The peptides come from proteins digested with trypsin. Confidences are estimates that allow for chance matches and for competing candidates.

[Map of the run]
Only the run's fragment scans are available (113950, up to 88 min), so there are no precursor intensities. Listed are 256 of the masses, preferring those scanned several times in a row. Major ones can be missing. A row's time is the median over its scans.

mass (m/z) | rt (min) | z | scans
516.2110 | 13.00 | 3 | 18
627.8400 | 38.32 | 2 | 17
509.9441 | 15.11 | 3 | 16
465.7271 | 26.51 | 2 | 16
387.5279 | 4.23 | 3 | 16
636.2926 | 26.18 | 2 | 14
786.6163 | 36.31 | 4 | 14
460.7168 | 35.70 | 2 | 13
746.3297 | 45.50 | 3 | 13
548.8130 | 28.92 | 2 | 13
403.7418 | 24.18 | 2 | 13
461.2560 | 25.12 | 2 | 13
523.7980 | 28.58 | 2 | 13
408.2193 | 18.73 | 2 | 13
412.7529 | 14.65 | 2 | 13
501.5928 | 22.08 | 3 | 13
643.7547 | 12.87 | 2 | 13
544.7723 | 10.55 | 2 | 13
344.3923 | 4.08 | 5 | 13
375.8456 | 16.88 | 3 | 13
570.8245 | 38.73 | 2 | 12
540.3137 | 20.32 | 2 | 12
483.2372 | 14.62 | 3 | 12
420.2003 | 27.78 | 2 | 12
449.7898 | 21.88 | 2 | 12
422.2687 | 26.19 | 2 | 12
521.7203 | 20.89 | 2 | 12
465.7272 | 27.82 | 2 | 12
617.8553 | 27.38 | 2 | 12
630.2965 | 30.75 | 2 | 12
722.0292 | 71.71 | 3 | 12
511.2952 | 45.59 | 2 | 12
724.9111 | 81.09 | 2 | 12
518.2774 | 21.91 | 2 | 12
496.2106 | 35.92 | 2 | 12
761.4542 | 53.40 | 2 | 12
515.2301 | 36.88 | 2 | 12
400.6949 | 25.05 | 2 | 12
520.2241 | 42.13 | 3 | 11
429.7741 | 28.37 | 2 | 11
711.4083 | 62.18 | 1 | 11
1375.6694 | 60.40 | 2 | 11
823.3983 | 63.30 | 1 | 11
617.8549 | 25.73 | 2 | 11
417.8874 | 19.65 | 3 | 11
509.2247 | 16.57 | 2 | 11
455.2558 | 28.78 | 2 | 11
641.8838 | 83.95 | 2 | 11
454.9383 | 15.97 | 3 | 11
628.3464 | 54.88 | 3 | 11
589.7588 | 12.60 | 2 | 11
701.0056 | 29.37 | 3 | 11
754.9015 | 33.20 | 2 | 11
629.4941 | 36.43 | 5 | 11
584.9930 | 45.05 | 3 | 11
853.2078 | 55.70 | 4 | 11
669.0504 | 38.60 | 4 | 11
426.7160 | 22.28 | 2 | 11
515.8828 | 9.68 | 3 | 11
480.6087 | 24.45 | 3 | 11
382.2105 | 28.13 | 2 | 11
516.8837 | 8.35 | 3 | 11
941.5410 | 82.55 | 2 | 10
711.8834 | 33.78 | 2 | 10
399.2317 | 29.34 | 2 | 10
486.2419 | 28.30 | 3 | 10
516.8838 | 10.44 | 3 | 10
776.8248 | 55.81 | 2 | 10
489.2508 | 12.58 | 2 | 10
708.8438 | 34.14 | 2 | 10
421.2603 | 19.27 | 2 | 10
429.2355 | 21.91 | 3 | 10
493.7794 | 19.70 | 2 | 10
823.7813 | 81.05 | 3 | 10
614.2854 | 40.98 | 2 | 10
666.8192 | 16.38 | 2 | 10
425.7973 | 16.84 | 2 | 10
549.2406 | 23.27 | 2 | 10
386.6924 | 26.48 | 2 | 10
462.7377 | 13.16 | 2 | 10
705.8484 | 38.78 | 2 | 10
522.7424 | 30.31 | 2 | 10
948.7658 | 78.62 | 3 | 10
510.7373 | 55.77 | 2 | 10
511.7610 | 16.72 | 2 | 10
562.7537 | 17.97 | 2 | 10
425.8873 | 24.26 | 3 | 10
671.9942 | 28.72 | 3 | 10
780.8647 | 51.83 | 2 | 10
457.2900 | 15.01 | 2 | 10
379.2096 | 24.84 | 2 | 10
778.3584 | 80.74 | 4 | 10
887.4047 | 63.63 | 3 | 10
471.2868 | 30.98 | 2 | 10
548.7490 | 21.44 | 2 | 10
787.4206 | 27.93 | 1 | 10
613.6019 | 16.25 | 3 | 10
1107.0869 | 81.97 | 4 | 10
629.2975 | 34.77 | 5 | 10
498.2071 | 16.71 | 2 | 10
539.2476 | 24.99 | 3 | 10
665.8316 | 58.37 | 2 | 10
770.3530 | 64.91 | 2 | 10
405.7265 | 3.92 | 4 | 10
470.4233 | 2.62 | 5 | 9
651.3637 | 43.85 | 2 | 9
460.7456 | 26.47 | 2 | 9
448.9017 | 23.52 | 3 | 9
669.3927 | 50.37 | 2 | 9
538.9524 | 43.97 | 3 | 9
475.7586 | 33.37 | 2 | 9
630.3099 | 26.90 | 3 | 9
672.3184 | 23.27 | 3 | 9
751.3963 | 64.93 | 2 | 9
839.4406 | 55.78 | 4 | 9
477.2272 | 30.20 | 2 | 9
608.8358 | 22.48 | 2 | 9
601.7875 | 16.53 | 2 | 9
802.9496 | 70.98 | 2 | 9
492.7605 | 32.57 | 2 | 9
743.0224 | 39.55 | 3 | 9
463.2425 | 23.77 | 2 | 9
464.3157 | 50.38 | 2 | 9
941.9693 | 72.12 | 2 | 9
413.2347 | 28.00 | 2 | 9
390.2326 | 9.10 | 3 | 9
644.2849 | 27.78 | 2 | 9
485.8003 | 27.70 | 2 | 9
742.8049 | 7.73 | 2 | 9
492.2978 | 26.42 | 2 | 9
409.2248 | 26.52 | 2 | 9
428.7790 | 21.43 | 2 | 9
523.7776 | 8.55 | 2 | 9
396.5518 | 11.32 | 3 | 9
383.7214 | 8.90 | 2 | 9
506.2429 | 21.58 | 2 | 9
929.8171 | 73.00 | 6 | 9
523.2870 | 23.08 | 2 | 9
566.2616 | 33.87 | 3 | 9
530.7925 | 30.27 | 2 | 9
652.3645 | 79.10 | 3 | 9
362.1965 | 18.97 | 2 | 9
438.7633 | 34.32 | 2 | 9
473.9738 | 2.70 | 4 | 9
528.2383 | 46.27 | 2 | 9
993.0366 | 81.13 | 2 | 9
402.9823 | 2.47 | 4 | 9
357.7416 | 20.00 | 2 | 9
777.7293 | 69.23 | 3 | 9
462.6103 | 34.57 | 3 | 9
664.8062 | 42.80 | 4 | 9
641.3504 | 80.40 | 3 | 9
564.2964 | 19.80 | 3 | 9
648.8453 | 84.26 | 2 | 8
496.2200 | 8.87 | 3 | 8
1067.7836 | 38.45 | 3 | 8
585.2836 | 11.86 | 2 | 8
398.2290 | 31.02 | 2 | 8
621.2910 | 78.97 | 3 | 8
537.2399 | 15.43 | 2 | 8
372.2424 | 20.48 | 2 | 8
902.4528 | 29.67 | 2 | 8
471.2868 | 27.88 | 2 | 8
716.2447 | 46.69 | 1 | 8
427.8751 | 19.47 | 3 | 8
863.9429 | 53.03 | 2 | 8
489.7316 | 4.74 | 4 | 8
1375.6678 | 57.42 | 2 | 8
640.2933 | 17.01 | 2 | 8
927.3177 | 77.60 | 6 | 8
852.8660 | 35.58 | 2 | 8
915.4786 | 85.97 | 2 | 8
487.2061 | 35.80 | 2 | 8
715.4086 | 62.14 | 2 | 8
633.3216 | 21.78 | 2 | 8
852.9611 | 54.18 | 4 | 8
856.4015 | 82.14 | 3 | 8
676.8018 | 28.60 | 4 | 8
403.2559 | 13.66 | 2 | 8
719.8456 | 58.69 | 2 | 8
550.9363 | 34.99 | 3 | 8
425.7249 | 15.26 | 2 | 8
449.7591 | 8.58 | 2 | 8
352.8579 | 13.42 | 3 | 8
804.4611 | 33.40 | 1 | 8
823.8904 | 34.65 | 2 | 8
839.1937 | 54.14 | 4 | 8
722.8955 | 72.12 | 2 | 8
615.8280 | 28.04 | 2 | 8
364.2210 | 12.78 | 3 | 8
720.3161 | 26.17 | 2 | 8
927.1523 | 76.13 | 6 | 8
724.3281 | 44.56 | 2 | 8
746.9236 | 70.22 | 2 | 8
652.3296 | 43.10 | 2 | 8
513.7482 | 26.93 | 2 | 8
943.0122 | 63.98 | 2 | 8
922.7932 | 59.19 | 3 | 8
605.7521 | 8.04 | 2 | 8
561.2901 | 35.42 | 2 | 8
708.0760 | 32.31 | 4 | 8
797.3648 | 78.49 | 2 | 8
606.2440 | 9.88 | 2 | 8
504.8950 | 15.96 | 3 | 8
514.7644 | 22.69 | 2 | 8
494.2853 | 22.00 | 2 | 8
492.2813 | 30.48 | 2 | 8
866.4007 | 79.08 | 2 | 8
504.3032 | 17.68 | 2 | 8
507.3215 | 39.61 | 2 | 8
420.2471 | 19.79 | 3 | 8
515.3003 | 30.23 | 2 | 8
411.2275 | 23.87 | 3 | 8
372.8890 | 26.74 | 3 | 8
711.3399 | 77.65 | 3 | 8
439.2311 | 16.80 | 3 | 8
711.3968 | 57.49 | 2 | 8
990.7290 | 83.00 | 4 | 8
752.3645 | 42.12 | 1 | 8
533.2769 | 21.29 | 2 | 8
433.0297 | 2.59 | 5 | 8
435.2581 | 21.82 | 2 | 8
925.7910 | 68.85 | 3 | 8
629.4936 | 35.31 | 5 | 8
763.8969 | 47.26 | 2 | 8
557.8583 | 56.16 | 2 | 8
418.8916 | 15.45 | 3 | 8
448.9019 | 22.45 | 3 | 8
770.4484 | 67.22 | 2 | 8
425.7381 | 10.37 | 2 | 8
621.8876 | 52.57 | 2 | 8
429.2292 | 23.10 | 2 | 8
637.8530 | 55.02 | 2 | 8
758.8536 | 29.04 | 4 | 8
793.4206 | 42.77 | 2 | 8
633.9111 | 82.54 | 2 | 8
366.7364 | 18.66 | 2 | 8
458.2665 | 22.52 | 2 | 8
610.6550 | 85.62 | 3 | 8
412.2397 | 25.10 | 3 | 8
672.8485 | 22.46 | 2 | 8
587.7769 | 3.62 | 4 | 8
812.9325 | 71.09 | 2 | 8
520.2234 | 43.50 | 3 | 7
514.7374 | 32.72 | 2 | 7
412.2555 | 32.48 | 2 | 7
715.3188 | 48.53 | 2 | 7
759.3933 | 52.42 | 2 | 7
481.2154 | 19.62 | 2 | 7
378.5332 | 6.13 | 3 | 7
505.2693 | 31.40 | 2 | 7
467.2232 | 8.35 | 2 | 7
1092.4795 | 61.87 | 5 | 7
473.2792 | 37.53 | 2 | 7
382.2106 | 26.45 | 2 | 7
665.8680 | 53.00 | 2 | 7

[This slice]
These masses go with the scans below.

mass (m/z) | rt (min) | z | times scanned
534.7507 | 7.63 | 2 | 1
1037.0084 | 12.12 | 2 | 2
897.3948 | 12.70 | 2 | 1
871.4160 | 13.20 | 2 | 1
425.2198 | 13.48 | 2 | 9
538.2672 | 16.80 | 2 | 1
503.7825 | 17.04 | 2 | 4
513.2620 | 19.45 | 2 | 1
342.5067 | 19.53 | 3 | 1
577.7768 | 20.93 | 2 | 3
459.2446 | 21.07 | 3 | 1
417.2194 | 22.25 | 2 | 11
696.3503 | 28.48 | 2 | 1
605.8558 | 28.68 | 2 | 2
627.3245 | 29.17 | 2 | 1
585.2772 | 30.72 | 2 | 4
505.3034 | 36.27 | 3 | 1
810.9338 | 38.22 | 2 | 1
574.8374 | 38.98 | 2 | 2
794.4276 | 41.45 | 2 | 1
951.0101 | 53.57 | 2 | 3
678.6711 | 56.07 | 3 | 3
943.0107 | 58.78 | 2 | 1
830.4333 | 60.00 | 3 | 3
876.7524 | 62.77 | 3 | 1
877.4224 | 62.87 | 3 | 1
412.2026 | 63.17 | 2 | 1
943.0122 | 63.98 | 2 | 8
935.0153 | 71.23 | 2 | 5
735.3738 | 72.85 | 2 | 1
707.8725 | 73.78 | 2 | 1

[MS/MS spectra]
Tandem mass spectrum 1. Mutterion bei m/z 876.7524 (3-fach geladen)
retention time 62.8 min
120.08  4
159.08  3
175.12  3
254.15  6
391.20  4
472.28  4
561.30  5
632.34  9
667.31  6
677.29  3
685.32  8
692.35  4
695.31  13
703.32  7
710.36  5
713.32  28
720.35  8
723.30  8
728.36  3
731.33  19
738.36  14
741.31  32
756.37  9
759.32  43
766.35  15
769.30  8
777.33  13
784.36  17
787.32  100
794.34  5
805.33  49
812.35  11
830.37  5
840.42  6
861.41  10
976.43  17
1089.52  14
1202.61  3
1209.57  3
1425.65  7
Explained peaks: y_1 = 175.12, y_3 = 391.20, y_5 = 561.30, y_6 = 632.34, y_8 = 861.41, y_9 = 976.43, y_10 = 1089.52, y_11 = 1202.61, b_7 = 731.33, b_11 = 1209.57, b_13 = 1425.65, b_3-H2O = 254.15, a_7 = 703.32
Candidates, best first:
* ASLNEESLHDLSEILDNDAGISER with an M+1 precursor - very likely

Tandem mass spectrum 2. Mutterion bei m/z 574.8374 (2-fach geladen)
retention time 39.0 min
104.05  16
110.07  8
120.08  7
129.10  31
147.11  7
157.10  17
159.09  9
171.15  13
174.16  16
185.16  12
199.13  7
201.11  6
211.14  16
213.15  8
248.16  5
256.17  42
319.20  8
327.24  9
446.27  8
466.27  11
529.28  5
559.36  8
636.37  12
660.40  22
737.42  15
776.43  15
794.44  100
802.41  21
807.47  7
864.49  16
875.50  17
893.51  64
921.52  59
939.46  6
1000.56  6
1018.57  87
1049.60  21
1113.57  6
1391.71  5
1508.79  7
Explained peaks: y_1 = 147.11, y_2 = 248.16, y_3 = 319.20, y_4 = 466.27, y_6 = 636.37, y_7 = 737.42, y_8 = 794.44, y_9 = 893.51, y_11 = 1049.60, b_2 = 157.10, b_3 = 256.17, y_8-H2O = 776.43, y_9-H2O = 875.50, a_2 = 129.10, immonium F = 120.08
Candidates, best first:
* VGVVGTGIFATK - near certain

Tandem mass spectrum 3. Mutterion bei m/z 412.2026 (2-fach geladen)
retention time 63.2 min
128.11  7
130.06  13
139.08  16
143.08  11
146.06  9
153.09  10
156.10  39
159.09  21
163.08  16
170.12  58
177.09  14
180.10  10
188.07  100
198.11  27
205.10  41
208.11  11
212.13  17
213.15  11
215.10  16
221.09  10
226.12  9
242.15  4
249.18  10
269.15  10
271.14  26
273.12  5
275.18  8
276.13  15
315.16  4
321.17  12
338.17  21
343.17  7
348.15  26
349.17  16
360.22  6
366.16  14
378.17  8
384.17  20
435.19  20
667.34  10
Explained peaks: y_1 = 205.10, y_2 = 276.13, b_2 = 215.10, b_3 = 378.17, b_4 = 435.19, immonium W = 159.09
Candidates, best first:
* DVYGIAW - near certain

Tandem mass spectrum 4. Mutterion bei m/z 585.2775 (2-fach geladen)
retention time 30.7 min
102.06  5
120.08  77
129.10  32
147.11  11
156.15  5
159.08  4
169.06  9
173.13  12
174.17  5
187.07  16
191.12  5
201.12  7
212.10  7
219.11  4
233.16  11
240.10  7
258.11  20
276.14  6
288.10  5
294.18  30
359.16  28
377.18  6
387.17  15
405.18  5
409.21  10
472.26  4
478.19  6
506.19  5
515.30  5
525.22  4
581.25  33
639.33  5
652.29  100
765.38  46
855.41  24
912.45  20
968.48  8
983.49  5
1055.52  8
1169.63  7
Explained peaks: y_1 = 147.11, y_2 = 294.18, y_3 = 409.21, y_5 = 581.25, y_6 = 652.29, y_7 = 765.38, y_8 = 912.45, y_9 = 983.49, b_2 = 187.07, b_3 = 258.11, b_4 = 405.18, b_2-H2O = 169.06, b_3-H2O = 240.10, b_4-H2O = 387.17, a_1 = 102.06, a_4 = 377.18, internal-AF-CO = 191.12, internal-AF = 219.11, immonium F = 120.08
Candidates, best first:
* EGAFIAGDDFK - near certain

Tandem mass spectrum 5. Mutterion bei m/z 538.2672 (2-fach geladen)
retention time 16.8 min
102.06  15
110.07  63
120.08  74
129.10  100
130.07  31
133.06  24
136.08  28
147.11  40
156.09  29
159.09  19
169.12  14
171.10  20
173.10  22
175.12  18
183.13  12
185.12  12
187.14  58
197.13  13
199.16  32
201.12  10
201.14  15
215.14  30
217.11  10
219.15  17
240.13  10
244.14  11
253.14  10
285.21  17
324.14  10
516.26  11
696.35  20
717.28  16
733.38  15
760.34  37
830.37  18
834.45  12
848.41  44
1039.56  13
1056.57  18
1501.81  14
Explained peaks: y_5 = 516.26, y_7 = 760.34, b_2 = 215.14, y_7-CH4SO = 696.35, immonium H = 110.07, immonium F = 120.08
Candidates, best first:
* TITPM(ox)GGFVH - toss-up
* TITP(ox)MGGFVH - long shot
Positional isomers that this scan does not fully resolve.

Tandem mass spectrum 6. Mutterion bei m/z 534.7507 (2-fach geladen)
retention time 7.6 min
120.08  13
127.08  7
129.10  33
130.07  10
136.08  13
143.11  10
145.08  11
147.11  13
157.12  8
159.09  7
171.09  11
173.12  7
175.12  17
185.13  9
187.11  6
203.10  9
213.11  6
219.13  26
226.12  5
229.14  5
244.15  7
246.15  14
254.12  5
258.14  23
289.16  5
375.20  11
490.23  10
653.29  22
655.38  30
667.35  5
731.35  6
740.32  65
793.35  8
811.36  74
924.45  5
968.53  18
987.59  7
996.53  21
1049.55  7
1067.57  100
Explained peaks: y_1 = 175.12, y_2 = 246.15, y_3 = 375.20, y_4 = 490.23, y_5 = 653.29, y_6 = 740.32, y_7 = 811.36, y_8 = 924.45, b_3 = 258.14, y_7-H2O = 793.35, immonium Y = 136.08
Candidates, best first:
* SGLASYDEAR - near certain

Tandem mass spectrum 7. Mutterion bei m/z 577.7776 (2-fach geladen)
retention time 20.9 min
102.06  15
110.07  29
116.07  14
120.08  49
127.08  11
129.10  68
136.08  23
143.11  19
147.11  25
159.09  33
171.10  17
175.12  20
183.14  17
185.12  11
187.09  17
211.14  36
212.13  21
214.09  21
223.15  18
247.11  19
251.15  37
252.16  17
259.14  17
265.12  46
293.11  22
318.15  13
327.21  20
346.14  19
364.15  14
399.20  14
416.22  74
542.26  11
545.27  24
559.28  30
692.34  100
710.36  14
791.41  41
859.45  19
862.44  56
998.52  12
Explained peaks: y_1 = 175.12, y_4 = 416.22, y_5 = 545.27, y_6 = 692.34, y_7 = 791.41, y_8 = 862.44, b_2 = 293.11, b_3 = 364.15, y_4-NH3 = 399.20, b_3-H2O = 346.14, a_1 = 102.06, a_2 = 265.12, immonium F = 120.08, immonium Y = 136.08
Candidates, best first:
* EYAVFEPGSR - near certain

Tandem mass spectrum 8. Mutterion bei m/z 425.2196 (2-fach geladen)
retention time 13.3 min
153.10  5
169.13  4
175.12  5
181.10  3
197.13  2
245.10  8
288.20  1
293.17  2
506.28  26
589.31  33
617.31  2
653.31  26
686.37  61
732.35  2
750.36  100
Explained peaks: y_1 = 175.12, y_2 = 288.20, y_4 = 506.28, y_5 = 653.31, y_6 = 750.36, b_2 = 197.13, y_5-CH4SO = 589.31, y_6-CH4SO = 686.37, y_6-H2O = 732.35, a_2 = 169.13, internal-PM(ox) = 245.10
Candidates, best first:
* VPM(ox)MSLR - very likely

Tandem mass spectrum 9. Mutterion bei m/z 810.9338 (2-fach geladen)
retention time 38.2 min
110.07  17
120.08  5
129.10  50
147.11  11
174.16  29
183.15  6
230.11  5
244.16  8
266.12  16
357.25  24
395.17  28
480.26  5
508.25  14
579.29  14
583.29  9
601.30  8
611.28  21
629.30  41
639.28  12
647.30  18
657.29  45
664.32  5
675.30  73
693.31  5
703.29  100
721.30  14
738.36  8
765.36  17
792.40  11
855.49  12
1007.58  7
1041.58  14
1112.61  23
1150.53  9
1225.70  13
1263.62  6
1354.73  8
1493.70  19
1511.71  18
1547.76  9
Explained peaks: y_1 = 147.11, y_3 = 357.25, y_8 = 855.49, y_9 = 1041.58, y_10 = 1112.61, y_11 = 1225.70, y_12 = 1354.73, b_3 = 266.12, b_4 = 395.17, b_5 = 508.25, b_6 = 579.29, b_7 = 765.36, b_11 = 1150.53, b_12 = 1263.62, y_1-H2O = 129.10, a_5 = 480.26, immonium H = 110.07
Candidates, best first:
* AGHEIAWGQAELPLK with an M+1 precursor - near certain

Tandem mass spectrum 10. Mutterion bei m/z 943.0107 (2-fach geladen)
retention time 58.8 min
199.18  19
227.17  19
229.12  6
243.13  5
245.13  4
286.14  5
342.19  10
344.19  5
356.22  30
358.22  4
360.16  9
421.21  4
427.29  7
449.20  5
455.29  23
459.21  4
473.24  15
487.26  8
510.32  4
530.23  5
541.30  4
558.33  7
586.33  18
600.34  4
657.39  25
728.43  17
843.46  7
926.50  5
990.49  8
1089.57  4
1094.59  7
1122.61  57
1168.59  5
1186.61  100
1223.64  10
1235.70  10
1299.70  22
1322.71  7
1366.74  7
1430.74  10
Explained peaks: y_6 = 657.39, y_7 = 728.43, y_8 = 843.46, y_9 = 990.49, y_10 = 1089.57, y_11 = 1186.61, y_12 = 1299.70, y_13 = 1430.74, b_2 = 227.17, b_3 = 356.22, b_4 = 455.29, b_5 = 586.33, y_9-CH4SO = 926.50, y_11-CH4SO = 1122.61, y_11-H2O = 1168.59, y_12-CH4SO = 1235.70, y_13-CH4SO = 1366.74, a_2 = 199.18, a_5 = 558.33, internal-EV = 229.12, internal-IE = 243.13, internal-ML = 245.13, internal-EVM = 360.16, internal-IEVM = 473.24, internal-PVM(ox)DA = 530.23
Candidates, best first:
* LIEVMLPVM(ox)DAPSNLVK - near certain

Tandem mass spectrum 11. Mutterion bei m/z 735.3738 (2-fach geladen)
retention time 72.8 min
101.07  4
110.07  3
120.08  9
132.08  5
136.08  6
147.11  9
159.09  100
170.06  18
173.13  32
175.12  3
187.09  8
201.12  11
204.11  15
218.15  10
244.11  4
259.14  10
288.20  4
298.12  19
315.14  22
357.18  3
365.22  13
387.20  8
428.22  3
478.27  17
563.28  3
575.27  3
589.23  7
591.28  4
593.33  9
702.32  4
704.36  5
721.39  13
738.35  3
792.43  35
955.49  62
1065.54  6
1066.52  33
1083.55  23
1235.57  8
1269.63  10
Explained peaks: y_1 = 147.11, y_2 = 218.15, y_3 = 365.22, y_5 = 593.33, y_6 = 721.39, y_7 = 792.43, y_8 = 955.49, y_9 = 1083.55, y_10 = 1269.63, b_2 = 201.12, b_3 = 387.20, y_6-NH3 = 704.36, y_9-H2O = 1065.54, y_9-NH3 = 1066.52, b_10-NH3 = 1235.57, a_2 = 173.13, internal-WQ = 315.14, internal-QDL = 357.18, internal-AQDL = 428.22, immonium Q = 101.07, immonium F = 120.08, immonium Y = 136.08, immonium W = 159.09
Candidates, best first:
* SLWQYAQDLFAK - near certain

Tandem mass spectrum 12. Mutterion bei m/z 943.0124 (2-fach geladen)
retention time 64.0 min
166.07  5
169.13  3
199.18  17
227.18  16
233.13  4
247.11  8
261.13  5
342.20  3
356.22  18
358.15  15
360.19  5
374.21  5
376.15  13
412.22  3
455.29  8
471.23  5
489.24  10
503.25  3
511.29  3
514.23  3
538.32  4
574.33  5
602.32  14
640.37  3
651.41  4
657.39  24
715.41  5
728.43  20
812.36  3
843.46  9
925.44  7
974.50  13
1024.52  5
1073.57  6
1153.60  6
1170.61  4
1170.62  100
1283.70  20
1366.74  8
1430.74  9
Same precursor as scan 10, but 5 min later. A modification may sit on another residue here, which would move the fragments between the two sites. Shared peaks include that scan's b_2, b_3, b_4, y_6, y_7, y_8 and y_13.
Explained peaks: y_6 = 657.39, y_7 = 728.43, y_8 = 843.46, y_9 = 974.50, y_10 = 1073.57, y_11 = 1170.62, y_12 = 1283.70, y_13 = 1430.74, b_2 = 227.18, b_3 = 356.22, b_4 = 455.29, b_5 = 602.32, b_6 = 715.41, y_6-NH3 = 640.37, y_11-NH3 = 1153.60, y_13-CH4SO = 1366.74, b_5-CH4SO = 538.32, b_6-CH4SO = 651.41, a_2 = 199.18, a_5 = 574.33, internal-M(ox)L-CO = 233.13, internal-VM(ox) = 247.11, internal-M(ox)L = 261.13, internal-IEV = 342.20, internal-EVM(ox)-H2O = 358.15, internal-EVM(ox) = 376.15, internal-PSNL = 412.22, internal-IEVM(ox) = 489.24, internal-PSNLV = 511.29, internal-PVMDA = 514.23
Candidates, best first:
* LIEVM(ox)LPVMDAPSNLVK - near certain

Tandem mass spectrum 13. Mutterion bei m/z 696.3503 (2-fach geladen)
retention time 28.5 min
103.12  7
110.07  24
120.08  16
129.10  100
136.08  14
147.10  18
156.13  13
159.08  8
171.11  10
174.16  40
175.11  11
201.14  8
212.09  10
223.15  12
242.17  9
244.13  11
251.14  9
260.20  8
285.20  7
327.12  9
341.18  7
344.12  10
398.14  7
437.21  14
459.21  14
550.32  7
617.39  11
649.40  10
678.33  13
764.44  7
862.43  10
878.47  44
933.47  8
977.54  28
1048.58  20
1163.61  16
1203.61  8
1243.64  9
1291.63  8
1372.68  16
Explained peaks: y_5 = 649.40, y_6 = 764.44, y_7 = 878.47, y_8 = 977.54, y_9 = 1048.58, y_10 = 1163.61, b_3 = 344.12, immonium Y = 136.08
Candidates, best first:
* NNDAVNDVIYVR - near certain

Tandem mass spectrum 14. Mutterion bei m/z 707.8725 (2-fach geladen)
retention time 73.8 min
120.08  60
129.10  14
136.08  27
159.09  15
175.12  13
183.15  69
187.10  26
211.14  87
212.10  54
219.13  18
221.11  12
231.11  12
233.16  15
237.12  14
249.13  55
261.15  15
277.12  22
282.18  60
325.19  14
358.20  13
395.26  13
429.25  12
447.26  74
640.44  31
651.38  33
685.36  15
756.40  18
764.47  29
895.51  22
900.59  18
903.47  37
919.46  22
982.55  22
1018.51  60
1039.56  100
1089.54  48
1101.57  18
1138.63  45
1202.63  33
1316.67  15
Explained peaks: y_1 = 175.12, y_5 = 651.38, y_6 = 764.47, y_7 = 895.51, y_8 = 982.55, y_9 = 1039.56, y_10 = 1138.63, b_2 = 277.12, a_2 = 249.13, immonium F = 120.08, immonium Y = 136.08
Candidates, best first:
* EFVGSMLYLLSR - near certain

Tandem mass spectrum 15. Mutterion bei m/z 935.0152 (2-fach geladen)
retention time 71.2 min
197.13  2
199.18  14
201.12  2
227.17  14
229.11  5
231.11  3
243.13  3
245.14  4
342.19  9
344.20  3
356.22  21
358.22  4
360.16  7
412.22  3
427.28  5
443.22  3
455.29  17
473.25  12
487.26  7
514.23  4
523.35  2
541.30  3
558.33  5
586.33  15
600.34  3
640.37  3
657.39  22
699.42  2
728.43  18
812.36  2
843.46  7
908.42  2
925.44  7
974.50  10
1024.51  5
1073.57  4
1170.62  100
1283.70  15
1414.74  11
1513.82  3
Relative to scan 10, the neutral mass is about 15.99 Da lighter. Recurring here: scan 10's b_2, b_3, b_4, b_5, y_6, y_7 and y_8. Shifted by that mass: scan 10's y_9 to 974.50, y_10 to 1073.57, y_11 to 1170.62, y_12 to 1283.70, y_13 to 1414.74.
Explained peaks: y_6 = 657.39, y_7 = 728.43, y_8 = 843.46, y_9 = 974.50, y_10 = 1073.57, y_11 = 1170.62, y_12 = 1283.70, y_13 = 1414.74, y_14 = 1513.82, b_2 = 227.17, b_3 = 356.22, b_4 = 455.29, b_5 = 586.33, b_6 = 699.42, y_6-NH3 = 640.37, a_2 = 199.18, a_5 = 558.33, internal-PV = 197.13, internal-VM = 231.11, internal-IE = 243.13, internal-VML = 344.20, internal-EVM = 360.16, internal-IEVM = 473.25, internal-PVMDA = 514.23
Candidates, best first:
* LIEVMLPVMDAPSNLVK - near certain

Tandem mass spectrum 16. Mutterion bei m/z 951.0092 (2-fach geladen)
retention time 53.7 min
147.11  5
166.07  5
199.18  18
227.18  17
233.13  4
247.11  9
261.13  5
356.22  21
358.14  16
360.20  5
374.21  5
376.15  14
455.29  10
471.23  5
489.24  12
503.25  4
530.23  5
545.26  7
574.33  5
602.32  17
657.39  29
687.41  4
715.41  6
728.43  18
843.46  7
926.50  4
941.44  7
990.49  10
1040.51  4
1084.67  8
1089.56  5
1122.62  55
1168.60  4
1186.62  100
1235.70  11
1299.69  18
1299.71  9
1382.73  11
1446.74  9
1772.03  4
Compared with scan 12, the neutral mass is about 15.99 Da heavier. Recurring here: scan 12's b_2, b_3, b_4, b_5, b_6, y_6, y_7 and y_8. Moved by the same mass: that scan's y_9 to 990.49, y_10 to 1089.56, y_11 to 1186.62, y_12 to 1299.69, y_13 to 1446.74.
Explained peaks: y_1 = 147.11, y_6 = 657.39, y_7 = 728.43, y_8 = 843.46, y_9 = 990.49, y_10 = 1089.56, y_11 = 1186.62, y_12 = 1299.69, y_13 = 1446.74, b_2 = 227.18, b_3 = 356.22, b_4 = 455.29, b_5 = 602.32, b_6 = 715.41, y_9-CH4SO = 926.50, y_11-CH4SO = 1122.62, y_11-H2O = 1168.60, y_12-CH4SO = 1235.70, y_13-CH4SO = 1382.73, a_2 = 199.18, a_5 = 574.33, a_6 = 687.41, internal-M(ox)L-CO = 233.13, internal-VM(ox) = 247.11, internal-M(ox)L = 261.13, internal-EVM(ox)-H2O = 358.14, internal-VM(ox)L = 360.20, internal-EVM(ox) = 376.15, internal-IEVM(ox) = 489.24, internal-PVM(ox)DA = 530.23
Candidates, best first:
* LIEVM(ox)LPVM(ox)DAPSNLVK - near certain

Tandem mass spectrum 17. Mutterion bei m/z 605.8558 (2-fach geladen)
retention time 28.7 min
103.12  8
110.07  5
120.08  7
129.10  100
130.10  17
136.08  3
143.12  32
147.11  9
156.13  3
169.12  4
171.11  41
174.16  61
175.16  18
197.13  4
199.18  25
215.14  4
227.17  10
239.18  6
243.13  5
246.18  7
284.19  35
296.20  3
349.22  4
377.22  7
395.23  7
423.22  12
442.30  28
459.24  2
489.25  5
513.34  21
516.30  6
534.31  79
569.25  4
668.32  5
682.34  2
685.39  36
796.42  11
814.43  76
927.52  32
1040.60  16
Explained peaks: y_1 = 147.11, y_2 = 246.18, y_4 = 442.30, y_5 = 513.34, y_7 = 685.39, y_8 = 814.43, y_9 = 927.52, y_10 = 1040.60, b_2 = 171.11, b_3 = 284.19, y_1-H2O = 129.10, y_8-H2O = 796.42, a_2 = 143.12, internal-PV = 197.13, internal-IE-CO = 215.14, internal-IE = 243.13, internal-PVV = 296.20
Candidates, best first:
* AVLIEGN(deam)APVVK - near certain

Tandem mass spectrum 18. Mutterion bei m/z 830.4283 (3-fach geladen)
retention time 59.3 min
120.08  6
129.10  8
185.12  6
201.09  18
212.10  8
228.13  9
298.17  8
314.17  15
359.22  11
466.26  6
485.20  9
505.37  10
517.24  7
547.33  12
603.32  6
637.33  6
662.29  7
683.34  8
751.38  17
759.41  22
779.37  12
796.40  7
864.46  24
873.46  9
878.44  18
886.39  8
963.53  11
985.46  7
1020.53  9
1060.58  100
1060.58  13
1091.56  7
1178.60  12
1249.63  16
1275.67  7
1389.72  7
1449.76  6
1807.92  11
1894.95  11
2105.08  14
Explained peaks: y_5 = 603.32, y_8 = 873.46, y_9 = 1020.53, y_10 = 1091.56, y_11 = 1178.60, y_12 = 1249.63, y_14 = 1449.76, y_17 = 1807.92, y_18 = 1894.95, y_20 = 2105.08, b_2 = 201.09, b_3 = 314.17, immonium F = 120.08
Candidates, best first:
* EALAPISPNFSIASAFGNVHGVYK - near certain

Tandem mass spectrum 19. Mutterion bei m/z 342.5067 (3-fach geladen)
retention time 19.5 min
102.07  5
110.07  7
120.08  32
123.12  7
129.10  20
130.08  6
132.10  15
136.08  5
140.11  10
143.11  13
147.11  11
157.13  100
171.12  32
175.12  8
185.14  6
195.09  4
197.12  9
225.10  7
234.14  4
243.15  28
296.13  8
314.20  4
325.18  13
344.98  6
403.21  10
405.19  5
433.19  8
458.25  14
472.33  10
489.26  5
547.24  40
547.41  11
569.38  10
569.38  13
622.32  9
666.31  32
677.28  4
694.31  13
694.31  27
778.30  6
Explained peaks: y_1 = 132.10, b_2 = 225.10, b_3 = 296.13, b_4 = 433.19, b_5 = 547.24, b_6 = 694.31, y_3-H2O = 314.20, b_6-NH3 = 677.28, a_6 = 666.31, immonium H = 110.07, immonium F = 120.08
Candidates, best first:
* SHAHNFISL - very likely

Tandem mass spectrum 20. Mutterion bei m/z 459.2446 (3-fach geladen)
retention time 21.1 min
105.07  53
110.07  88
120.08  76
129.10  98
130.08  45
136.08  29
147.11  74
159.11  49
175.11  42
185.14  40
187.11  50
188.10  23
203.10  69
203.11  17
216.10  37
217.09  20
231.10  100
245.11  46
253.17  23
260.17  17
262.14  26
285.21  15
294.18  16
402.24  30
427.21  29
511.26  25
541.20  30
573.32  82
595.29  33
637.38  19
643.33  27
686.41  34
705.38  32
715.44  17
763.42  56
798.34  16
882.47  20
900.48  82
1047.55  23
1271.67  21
Explained peaks: y_1 = 147.11, y_7 = 763.42, y_8 = 900.48, y_9 = 1047.55, b_2 = 216.10, y_8-H2O = 882.47, y_11-NH3 = 1271.67, b_5-H2O = 595.29, a_2 = 188.10, immonium H = 110.07, immonium F = 120.08
Candidates, best first:
* SQIFHSSDLTIK - very likely

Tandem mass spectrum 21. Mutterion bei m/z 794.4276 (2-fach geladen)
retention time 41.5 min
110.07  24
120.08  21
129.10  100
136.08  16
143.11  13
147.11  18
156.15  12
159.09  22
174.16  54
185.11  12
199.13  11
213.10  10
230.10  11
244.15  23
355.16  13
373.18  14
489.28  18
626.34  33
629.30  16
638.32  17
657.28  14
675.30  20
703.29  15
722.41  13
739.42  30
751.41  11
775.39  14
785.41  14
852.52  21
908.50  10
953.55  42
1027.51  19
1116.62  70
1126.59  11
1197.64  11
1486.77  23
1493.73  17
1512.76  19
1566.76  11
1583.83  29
Explained peaks: y_5 = 489.28, y_6 = 626.34, y_7 = 739.42, y_8 = 852.52, y_9 = 953.55, y_10 = 1116.62, b_4 = 373.18, b_4-H2O = 355.16, a_2 = 129.10, parent-H2O(2+) = 785.41, immonium H = 110.07, immonium Y = 136.08
Candidates, best first:
* VGDTVYTLLHGASVR - near certain

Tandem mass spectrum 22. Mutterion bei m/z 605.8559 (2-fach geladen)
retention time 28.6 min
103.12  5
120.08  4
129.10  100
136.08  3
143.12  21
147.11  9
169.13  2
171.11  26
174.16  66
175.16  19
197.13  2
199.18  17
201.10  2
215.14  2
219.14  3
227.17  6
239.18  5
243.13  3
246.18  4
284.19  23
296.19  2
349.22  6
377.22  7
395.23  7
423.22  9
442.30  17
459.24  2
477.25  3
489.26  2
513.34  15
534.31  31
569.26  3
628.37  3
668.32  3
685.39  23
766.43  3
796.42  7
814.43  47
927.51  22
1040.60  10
The same precursor as scan 17 and at about the same time. Recurring here: scan 17's y_1, y_2, y_4, y_5, y_7, y_8, y_9 and y_10.
Explained peaks: y_1 = 147.11, y_2 = 246.18, y_4 = 442.30, y_5 = 513.34, y_6 = 628.37, y_7 = 685.39, y_8 = 814.43, y_9 = 927.51, y_10 = 1040.60, b_2 = 171.11, b_3 = 284.19, y_1-H2O = 129.10, y_8-H2O = 796.42, a_2 = 143.12, internal-PV-CO = 169.13, internal-PV = 197.13, internal-LI-CO = 199.18, internal-IE-CO = 215.14, internal-LI = 227.17, internal-IE = 243.13, internal-PVV = 296.19
Candidates, best first:
* AVLIEGN(deam)APVVK - near certain

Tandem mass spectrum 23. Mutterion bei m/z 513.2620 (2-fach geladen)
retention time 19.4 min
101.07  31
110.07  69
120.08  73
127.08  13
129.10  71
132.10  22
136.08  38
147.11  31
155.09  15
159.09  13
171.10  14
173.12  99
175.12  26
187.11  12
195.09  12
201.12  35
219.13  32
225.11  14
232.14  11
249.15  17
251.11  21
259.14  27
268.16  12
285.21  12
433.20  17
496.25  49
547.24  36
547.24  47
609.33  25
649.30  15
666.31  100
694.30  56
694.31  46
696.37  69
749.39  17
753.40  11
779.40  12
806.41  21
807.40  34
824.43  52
The same neutral mass as scan 19, at another charge and at about the same time. Shared peaks include that scan's b_4, b_5, b_6 and y_1.
Explained peaks: y_1 = 132.10, y_2 = 219.13, b_4 = 433.20, b_5 = 547.24, b_6 = 694.30, b_7 = 807.40, y_2-H2O = 201.12, a_6 = 666.31, a_7 = 779.40, immonium H = 110.07, immonium F = 120.08
Candidates, best first:
* SHAHNFISL - near certain

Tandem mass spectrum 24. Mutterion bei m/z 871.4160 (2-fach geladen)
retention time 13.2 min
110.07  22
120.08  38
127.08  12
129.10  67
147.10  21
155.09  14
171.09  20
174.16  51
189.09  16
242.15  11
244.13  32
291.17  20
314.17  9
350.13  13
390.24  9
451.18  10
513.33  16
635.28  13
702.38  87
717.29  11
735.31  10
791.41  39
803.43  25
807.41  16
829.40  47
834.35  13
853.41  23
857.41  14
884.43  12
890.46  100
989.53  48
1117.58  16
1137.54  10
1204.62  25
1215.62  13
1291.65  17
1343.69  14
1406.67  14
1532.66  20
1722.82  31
Explained peaks: y_3 = 291.17, y_4 = 390.24, y_7 = 702.38, y_8 = 803.43, y_9 = 890.46, y_10 = 989.53, y_11 = 1117.58, y_12 = 1204.62, y_13 = 1291.65, y_14 = 1406.67, b_2 = 189.09, b_4 = 451.18, internal-VGS = 244.13, internal-SFD = 350.13, immonium F = 120.08
Candidates, best first:
* TSFDSSQVSTPTNVGSK - near certain

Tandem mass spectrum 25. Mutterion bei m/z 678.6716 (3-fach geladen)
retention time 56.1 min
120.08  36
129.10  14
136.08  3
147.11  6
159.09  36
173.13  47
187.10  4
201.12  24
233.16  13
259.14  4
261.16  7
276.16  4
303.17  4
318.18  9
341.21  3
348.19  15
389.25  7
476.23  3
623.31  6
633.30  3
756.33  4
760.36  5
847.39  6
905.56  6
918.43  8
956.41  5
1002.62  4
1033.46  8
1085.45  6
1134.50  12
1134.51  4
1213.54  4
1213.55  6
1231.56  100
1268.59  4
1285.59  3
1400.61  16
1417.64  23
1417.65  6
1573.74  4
Explained peaks: y_1 = 147.11, y_2 = 276.16, y_4 = 476.23, y_5 = 623.31, y_6 = 760.36, y_7 = 847.39, y_8 = 918.43, y_9 = 1033.46, y_10 = 1134.50, y_11 = 1231.56, y_12 = 1417.64, y_14 = 1573.74, b_2 = 201.12, b_3 = 348.19, y_11-H2O = 1213.55, y_12-NH3 = 1400.61, a_2 = 173.13, internal-IF-CO = 233.16, internal-IF = 261.16, internal-FLG = 318.18, immonium F = 120.08, immonium W = 159.09
Candidates, best first:
* SIFLGVWPTDASHFAEEK - near certain

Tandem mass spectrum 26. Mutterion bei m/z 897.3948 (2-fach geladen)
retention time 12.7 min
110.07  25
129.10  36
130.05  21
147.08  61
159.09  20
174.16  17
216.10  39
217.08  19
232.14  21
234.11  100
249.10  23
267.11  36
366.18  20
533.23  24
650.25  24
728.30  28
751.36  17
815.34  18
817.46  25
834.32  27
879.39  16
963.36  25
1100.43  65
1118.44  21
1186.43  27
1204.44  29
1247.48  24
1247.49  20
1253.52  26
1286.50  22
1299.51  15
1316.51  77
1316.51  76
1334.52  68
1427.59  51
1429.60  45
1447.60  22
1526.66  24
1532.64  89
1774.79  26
Explained peaks: y_2 = 234.11, b_2 = 216.10, b_6 = 728.30, b_7 = 815.34, b_10 = 1118.44, b_11 = 1247.48, b_12 = 1334.52, b_13 = 1447.60, b_10-H2O = 1100.43, b_12-H2O = 1316.51, b_13-H2O = 1429.60, internal-EHV = 366.18, immonium H = 110.07
Candidates, best first:
* NTM(ox)EHVSSSEESIISQ - very likely

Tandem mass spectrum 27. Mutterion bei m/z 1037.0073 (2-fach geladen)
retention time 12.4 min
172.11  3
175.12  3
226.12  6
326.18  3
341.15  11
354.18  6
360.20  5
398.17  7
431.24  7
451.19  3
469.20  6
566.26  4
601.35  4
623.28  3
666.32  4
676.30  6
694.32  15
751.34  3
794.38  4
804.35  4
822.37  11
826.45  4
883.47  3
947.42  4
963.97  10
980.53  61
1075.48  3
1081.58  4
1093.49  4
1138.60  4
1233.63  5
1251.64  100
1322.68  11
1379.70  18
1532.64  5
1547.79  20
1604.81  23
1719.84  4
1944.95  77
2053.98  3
Explained peaks: y_1 = 175.12, y_3 = 360.20, y_4 = 431.24, y_6 = 601.35, y_8 = 826.45, y_9 = 883.47, y_10 = 980.53, y_11 = 1081.58, y_12 = 1138.60, b_14 = 1093.49, b_14-H2O = 1075.48, internal-PGA = 226.12, internal-PGAD = 341.15, internal-PGADG = 398.17
Candidates, best first:
* GSPGADGPAGAPGTPGPQGIAGQR - very likely

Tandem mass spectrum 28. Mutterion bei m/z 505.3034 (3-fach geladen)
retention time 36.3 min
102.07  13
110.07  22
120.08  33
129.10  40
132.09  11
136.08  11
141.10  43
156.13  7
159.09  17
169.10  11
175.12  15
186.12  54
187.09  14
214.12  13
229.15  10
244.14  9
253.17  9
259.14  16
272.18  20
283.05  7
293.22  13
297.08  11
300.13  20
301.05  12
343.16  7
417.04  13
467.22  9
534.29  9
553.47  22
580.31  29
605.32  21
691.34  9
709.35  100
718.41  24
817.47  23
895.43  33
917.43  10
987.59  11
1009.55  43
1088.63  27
Explained peaks: y_5 = 534.29, y_6 = 605.32, y_7 = 718.41, y_8 = 817.47, y_10 = 987.59, y_11 = 1088.63, b_2 = 214.12, y_1-H2O = 129.10, a_2 = 186.12
Candidates, best first:
* NVIVTGIVLASDGKK - near certain

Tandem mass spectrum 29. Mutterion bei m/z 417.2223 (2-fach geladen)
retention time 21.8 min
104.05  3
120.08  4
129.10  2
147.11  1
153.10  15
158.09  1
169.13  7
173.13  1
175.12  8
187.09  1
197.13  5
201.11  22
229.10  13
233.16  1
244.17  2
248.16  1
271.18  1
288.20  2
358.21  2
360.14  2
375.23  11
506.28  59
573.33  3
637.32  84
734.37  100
Against scan 8, the neutral mass is about 15.99 Da lighter. The peaks in common include scan 8's b_2, y_1, y_2 and y_4. Shifted by that mass: scan 8's y_5 to 637.32, y_6 to 734.37.
Explained peaks: y_1 = 175.12, y_2 = 288.20, y_3 = 375.23, y_4 = 506.28, y_5 = 637.32, y_6 = 734.37, b_2 = 197.13, y_1-NH3 = 158.09, y_2-NH3 = 271.18, y_3-NH3 = 358.21, a_2 = 169.13, internal-PM-CO = 201.11, internal-PM = 229.10, internal-PMM = 360.14, immonium M = 104.05
Candidates, best first:
* VPMMSLR - near certain

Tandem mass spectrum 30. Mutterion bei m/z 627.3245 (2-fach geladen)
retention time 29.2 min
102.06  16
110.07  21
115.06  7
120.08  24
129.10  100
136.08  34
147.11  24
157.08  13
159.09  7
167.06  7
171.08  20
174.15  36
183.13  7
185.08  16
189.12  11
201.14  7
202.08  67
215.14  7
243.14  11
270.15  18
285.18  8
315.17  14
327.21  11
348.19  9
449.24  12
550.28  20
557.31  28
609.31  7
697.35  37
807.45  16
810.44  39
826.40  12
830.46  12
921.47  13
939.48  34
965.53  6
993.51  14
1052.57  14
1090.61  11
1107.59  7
Explained peaks: y_3 = 348.19, y_4 = 449.24, y_5 = 550.28, y_6 = 697.35, y_7 = 810.44, y_8 = 939.48, y_9 = 1052.57, b_2 = 202.08, b_3 = 315.17, y_1-H2O = 129.10, y_8-H2O = 921.47, immonium E = 102.06, immonium F = 120.08
Candidates, best first:
* SNIELFTTNSK - near certain

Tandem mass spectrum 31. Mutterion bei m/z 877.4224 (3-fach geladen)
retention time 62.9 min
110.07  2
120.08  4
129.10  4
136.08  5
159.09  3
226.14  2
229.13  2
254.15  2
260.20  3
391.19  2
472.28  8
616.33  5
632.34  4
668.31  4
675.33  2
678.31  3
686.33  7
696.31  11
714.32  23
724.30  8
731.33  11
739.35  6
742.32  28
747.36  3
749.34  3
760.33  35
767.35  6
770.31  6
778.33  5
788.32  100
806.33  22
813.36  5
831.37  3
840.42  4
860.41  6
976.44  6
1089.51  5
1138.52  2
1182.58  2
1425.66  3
Explained peaks: y_3 = 391.19, y_6 = 632.34, y_7 = 747.36, y_9 = 976.44, y_10 = 1089.51, b_7 = 731.33, b_13 = 1425.66, b_3-H2O = 254.15, immonium H = 110.07
Candidates, best first:
* ASLNEESLHDLSEILDNDAGISER with an M+3 precursor - very likely

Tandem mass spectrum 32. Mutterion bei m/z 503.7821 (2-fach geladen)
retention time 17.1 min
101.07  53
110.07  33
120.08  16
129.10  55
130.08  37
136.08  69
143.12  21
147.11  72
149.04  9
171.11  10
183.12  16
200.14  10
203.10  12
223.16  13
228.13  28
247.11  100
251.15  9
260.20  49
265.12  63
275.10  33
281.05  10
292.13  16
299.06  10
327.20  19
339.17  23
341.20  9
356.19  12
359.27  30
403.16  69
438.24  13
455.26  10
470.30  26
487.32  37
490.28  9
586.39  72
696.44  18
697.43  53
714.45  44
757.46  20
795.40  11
Explained peaks: y_1 = 147.11, y_2 = 260.20, y_3 = 359.27, y_4 = 487.32, y_5 = 586.39, y_6 = 714.45, y_4-NH3 = 470.30, y_6-NH3 = 697.43, b_2-H2O = 275.10, b_3-H2O = 403.16, a_2 = 265.12, internal-QV-CO = 200.14, internal-QV = 228.13, internal-YQ = 292.13, internal-VQV = 327.20, internal-QVQ = 356.19, immonium Y = 136.08
Candidates, best first:
* EYQVQVLK - near certain

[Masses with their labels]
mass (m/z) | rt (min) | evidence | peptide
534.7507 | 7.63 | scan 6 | SGLASYDEAR
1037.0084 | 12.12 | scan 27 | GSPGADGPAGAPGTPGPQGIAGQR
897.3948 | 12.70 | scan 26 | NTM(ox)EHVSSSEESIISQ
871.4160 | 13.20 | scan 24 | TSFDSSQVSTPTNVGSK
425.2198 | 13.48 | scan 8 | VPM(ox)MSLR
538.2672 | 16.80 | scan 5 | TITPM(ox)GGFVH (only a guess)
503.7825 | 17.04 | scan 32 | EYQVQVLK
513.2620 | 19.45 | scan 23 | SHAHNFISL
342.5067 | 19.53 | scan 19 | SHAHNFISL
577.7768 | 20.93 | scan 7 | EYAVFEPGSR
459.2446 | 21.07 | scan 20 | SQIFHSSDLTIK
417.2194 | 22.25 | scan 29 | VPMMSLR
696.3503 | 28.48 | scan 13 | NNDAVNDVIYVR
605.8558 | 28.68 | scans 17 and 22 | AVLIEGN(deam)APVVK
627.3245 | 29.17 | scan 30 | SNIELFTTNSK
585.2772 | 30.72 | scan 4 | EGAFIAGDDFK
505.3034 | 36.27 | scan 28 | NVIVTGIVLASDGKK
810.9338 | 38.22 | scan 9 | AGHEIAWGQAELPLK with an M+1 precursor
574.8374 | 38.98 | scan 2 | VGVVGTGIFATK
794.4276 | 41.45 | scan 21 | VGDTVYTLLHGASVR
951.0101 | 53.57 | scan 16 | LIEVM(ox)LPVM(ox)DAPSNLVK
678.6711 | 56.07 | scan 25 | SIFLGVWPTDASHFAEEK
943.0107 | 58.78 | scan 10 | LIEVMLPVM(ox)DAPSNLVK
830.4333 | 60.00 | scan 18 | EALAPISPNFSIASAFGNVHGVYK
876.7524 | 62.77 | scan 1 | ASLNEESLHDLSEILDNDAGISER with an M+1 precursor
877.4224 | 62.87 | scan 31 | ASLNEESLHDLSEILDNDAGISER with an M+3 precursor
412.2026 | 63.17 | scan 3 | DVYGIAW
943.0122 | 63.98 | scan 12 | LIEVM(ox)LPVMDAPSNLVK
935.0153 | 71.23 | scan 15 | LIEVMLPVMDAPSNLVK
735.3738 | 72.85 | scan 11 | SLWQYAQDLFAK
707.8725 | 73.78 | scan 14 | EFVGSMLYLLSR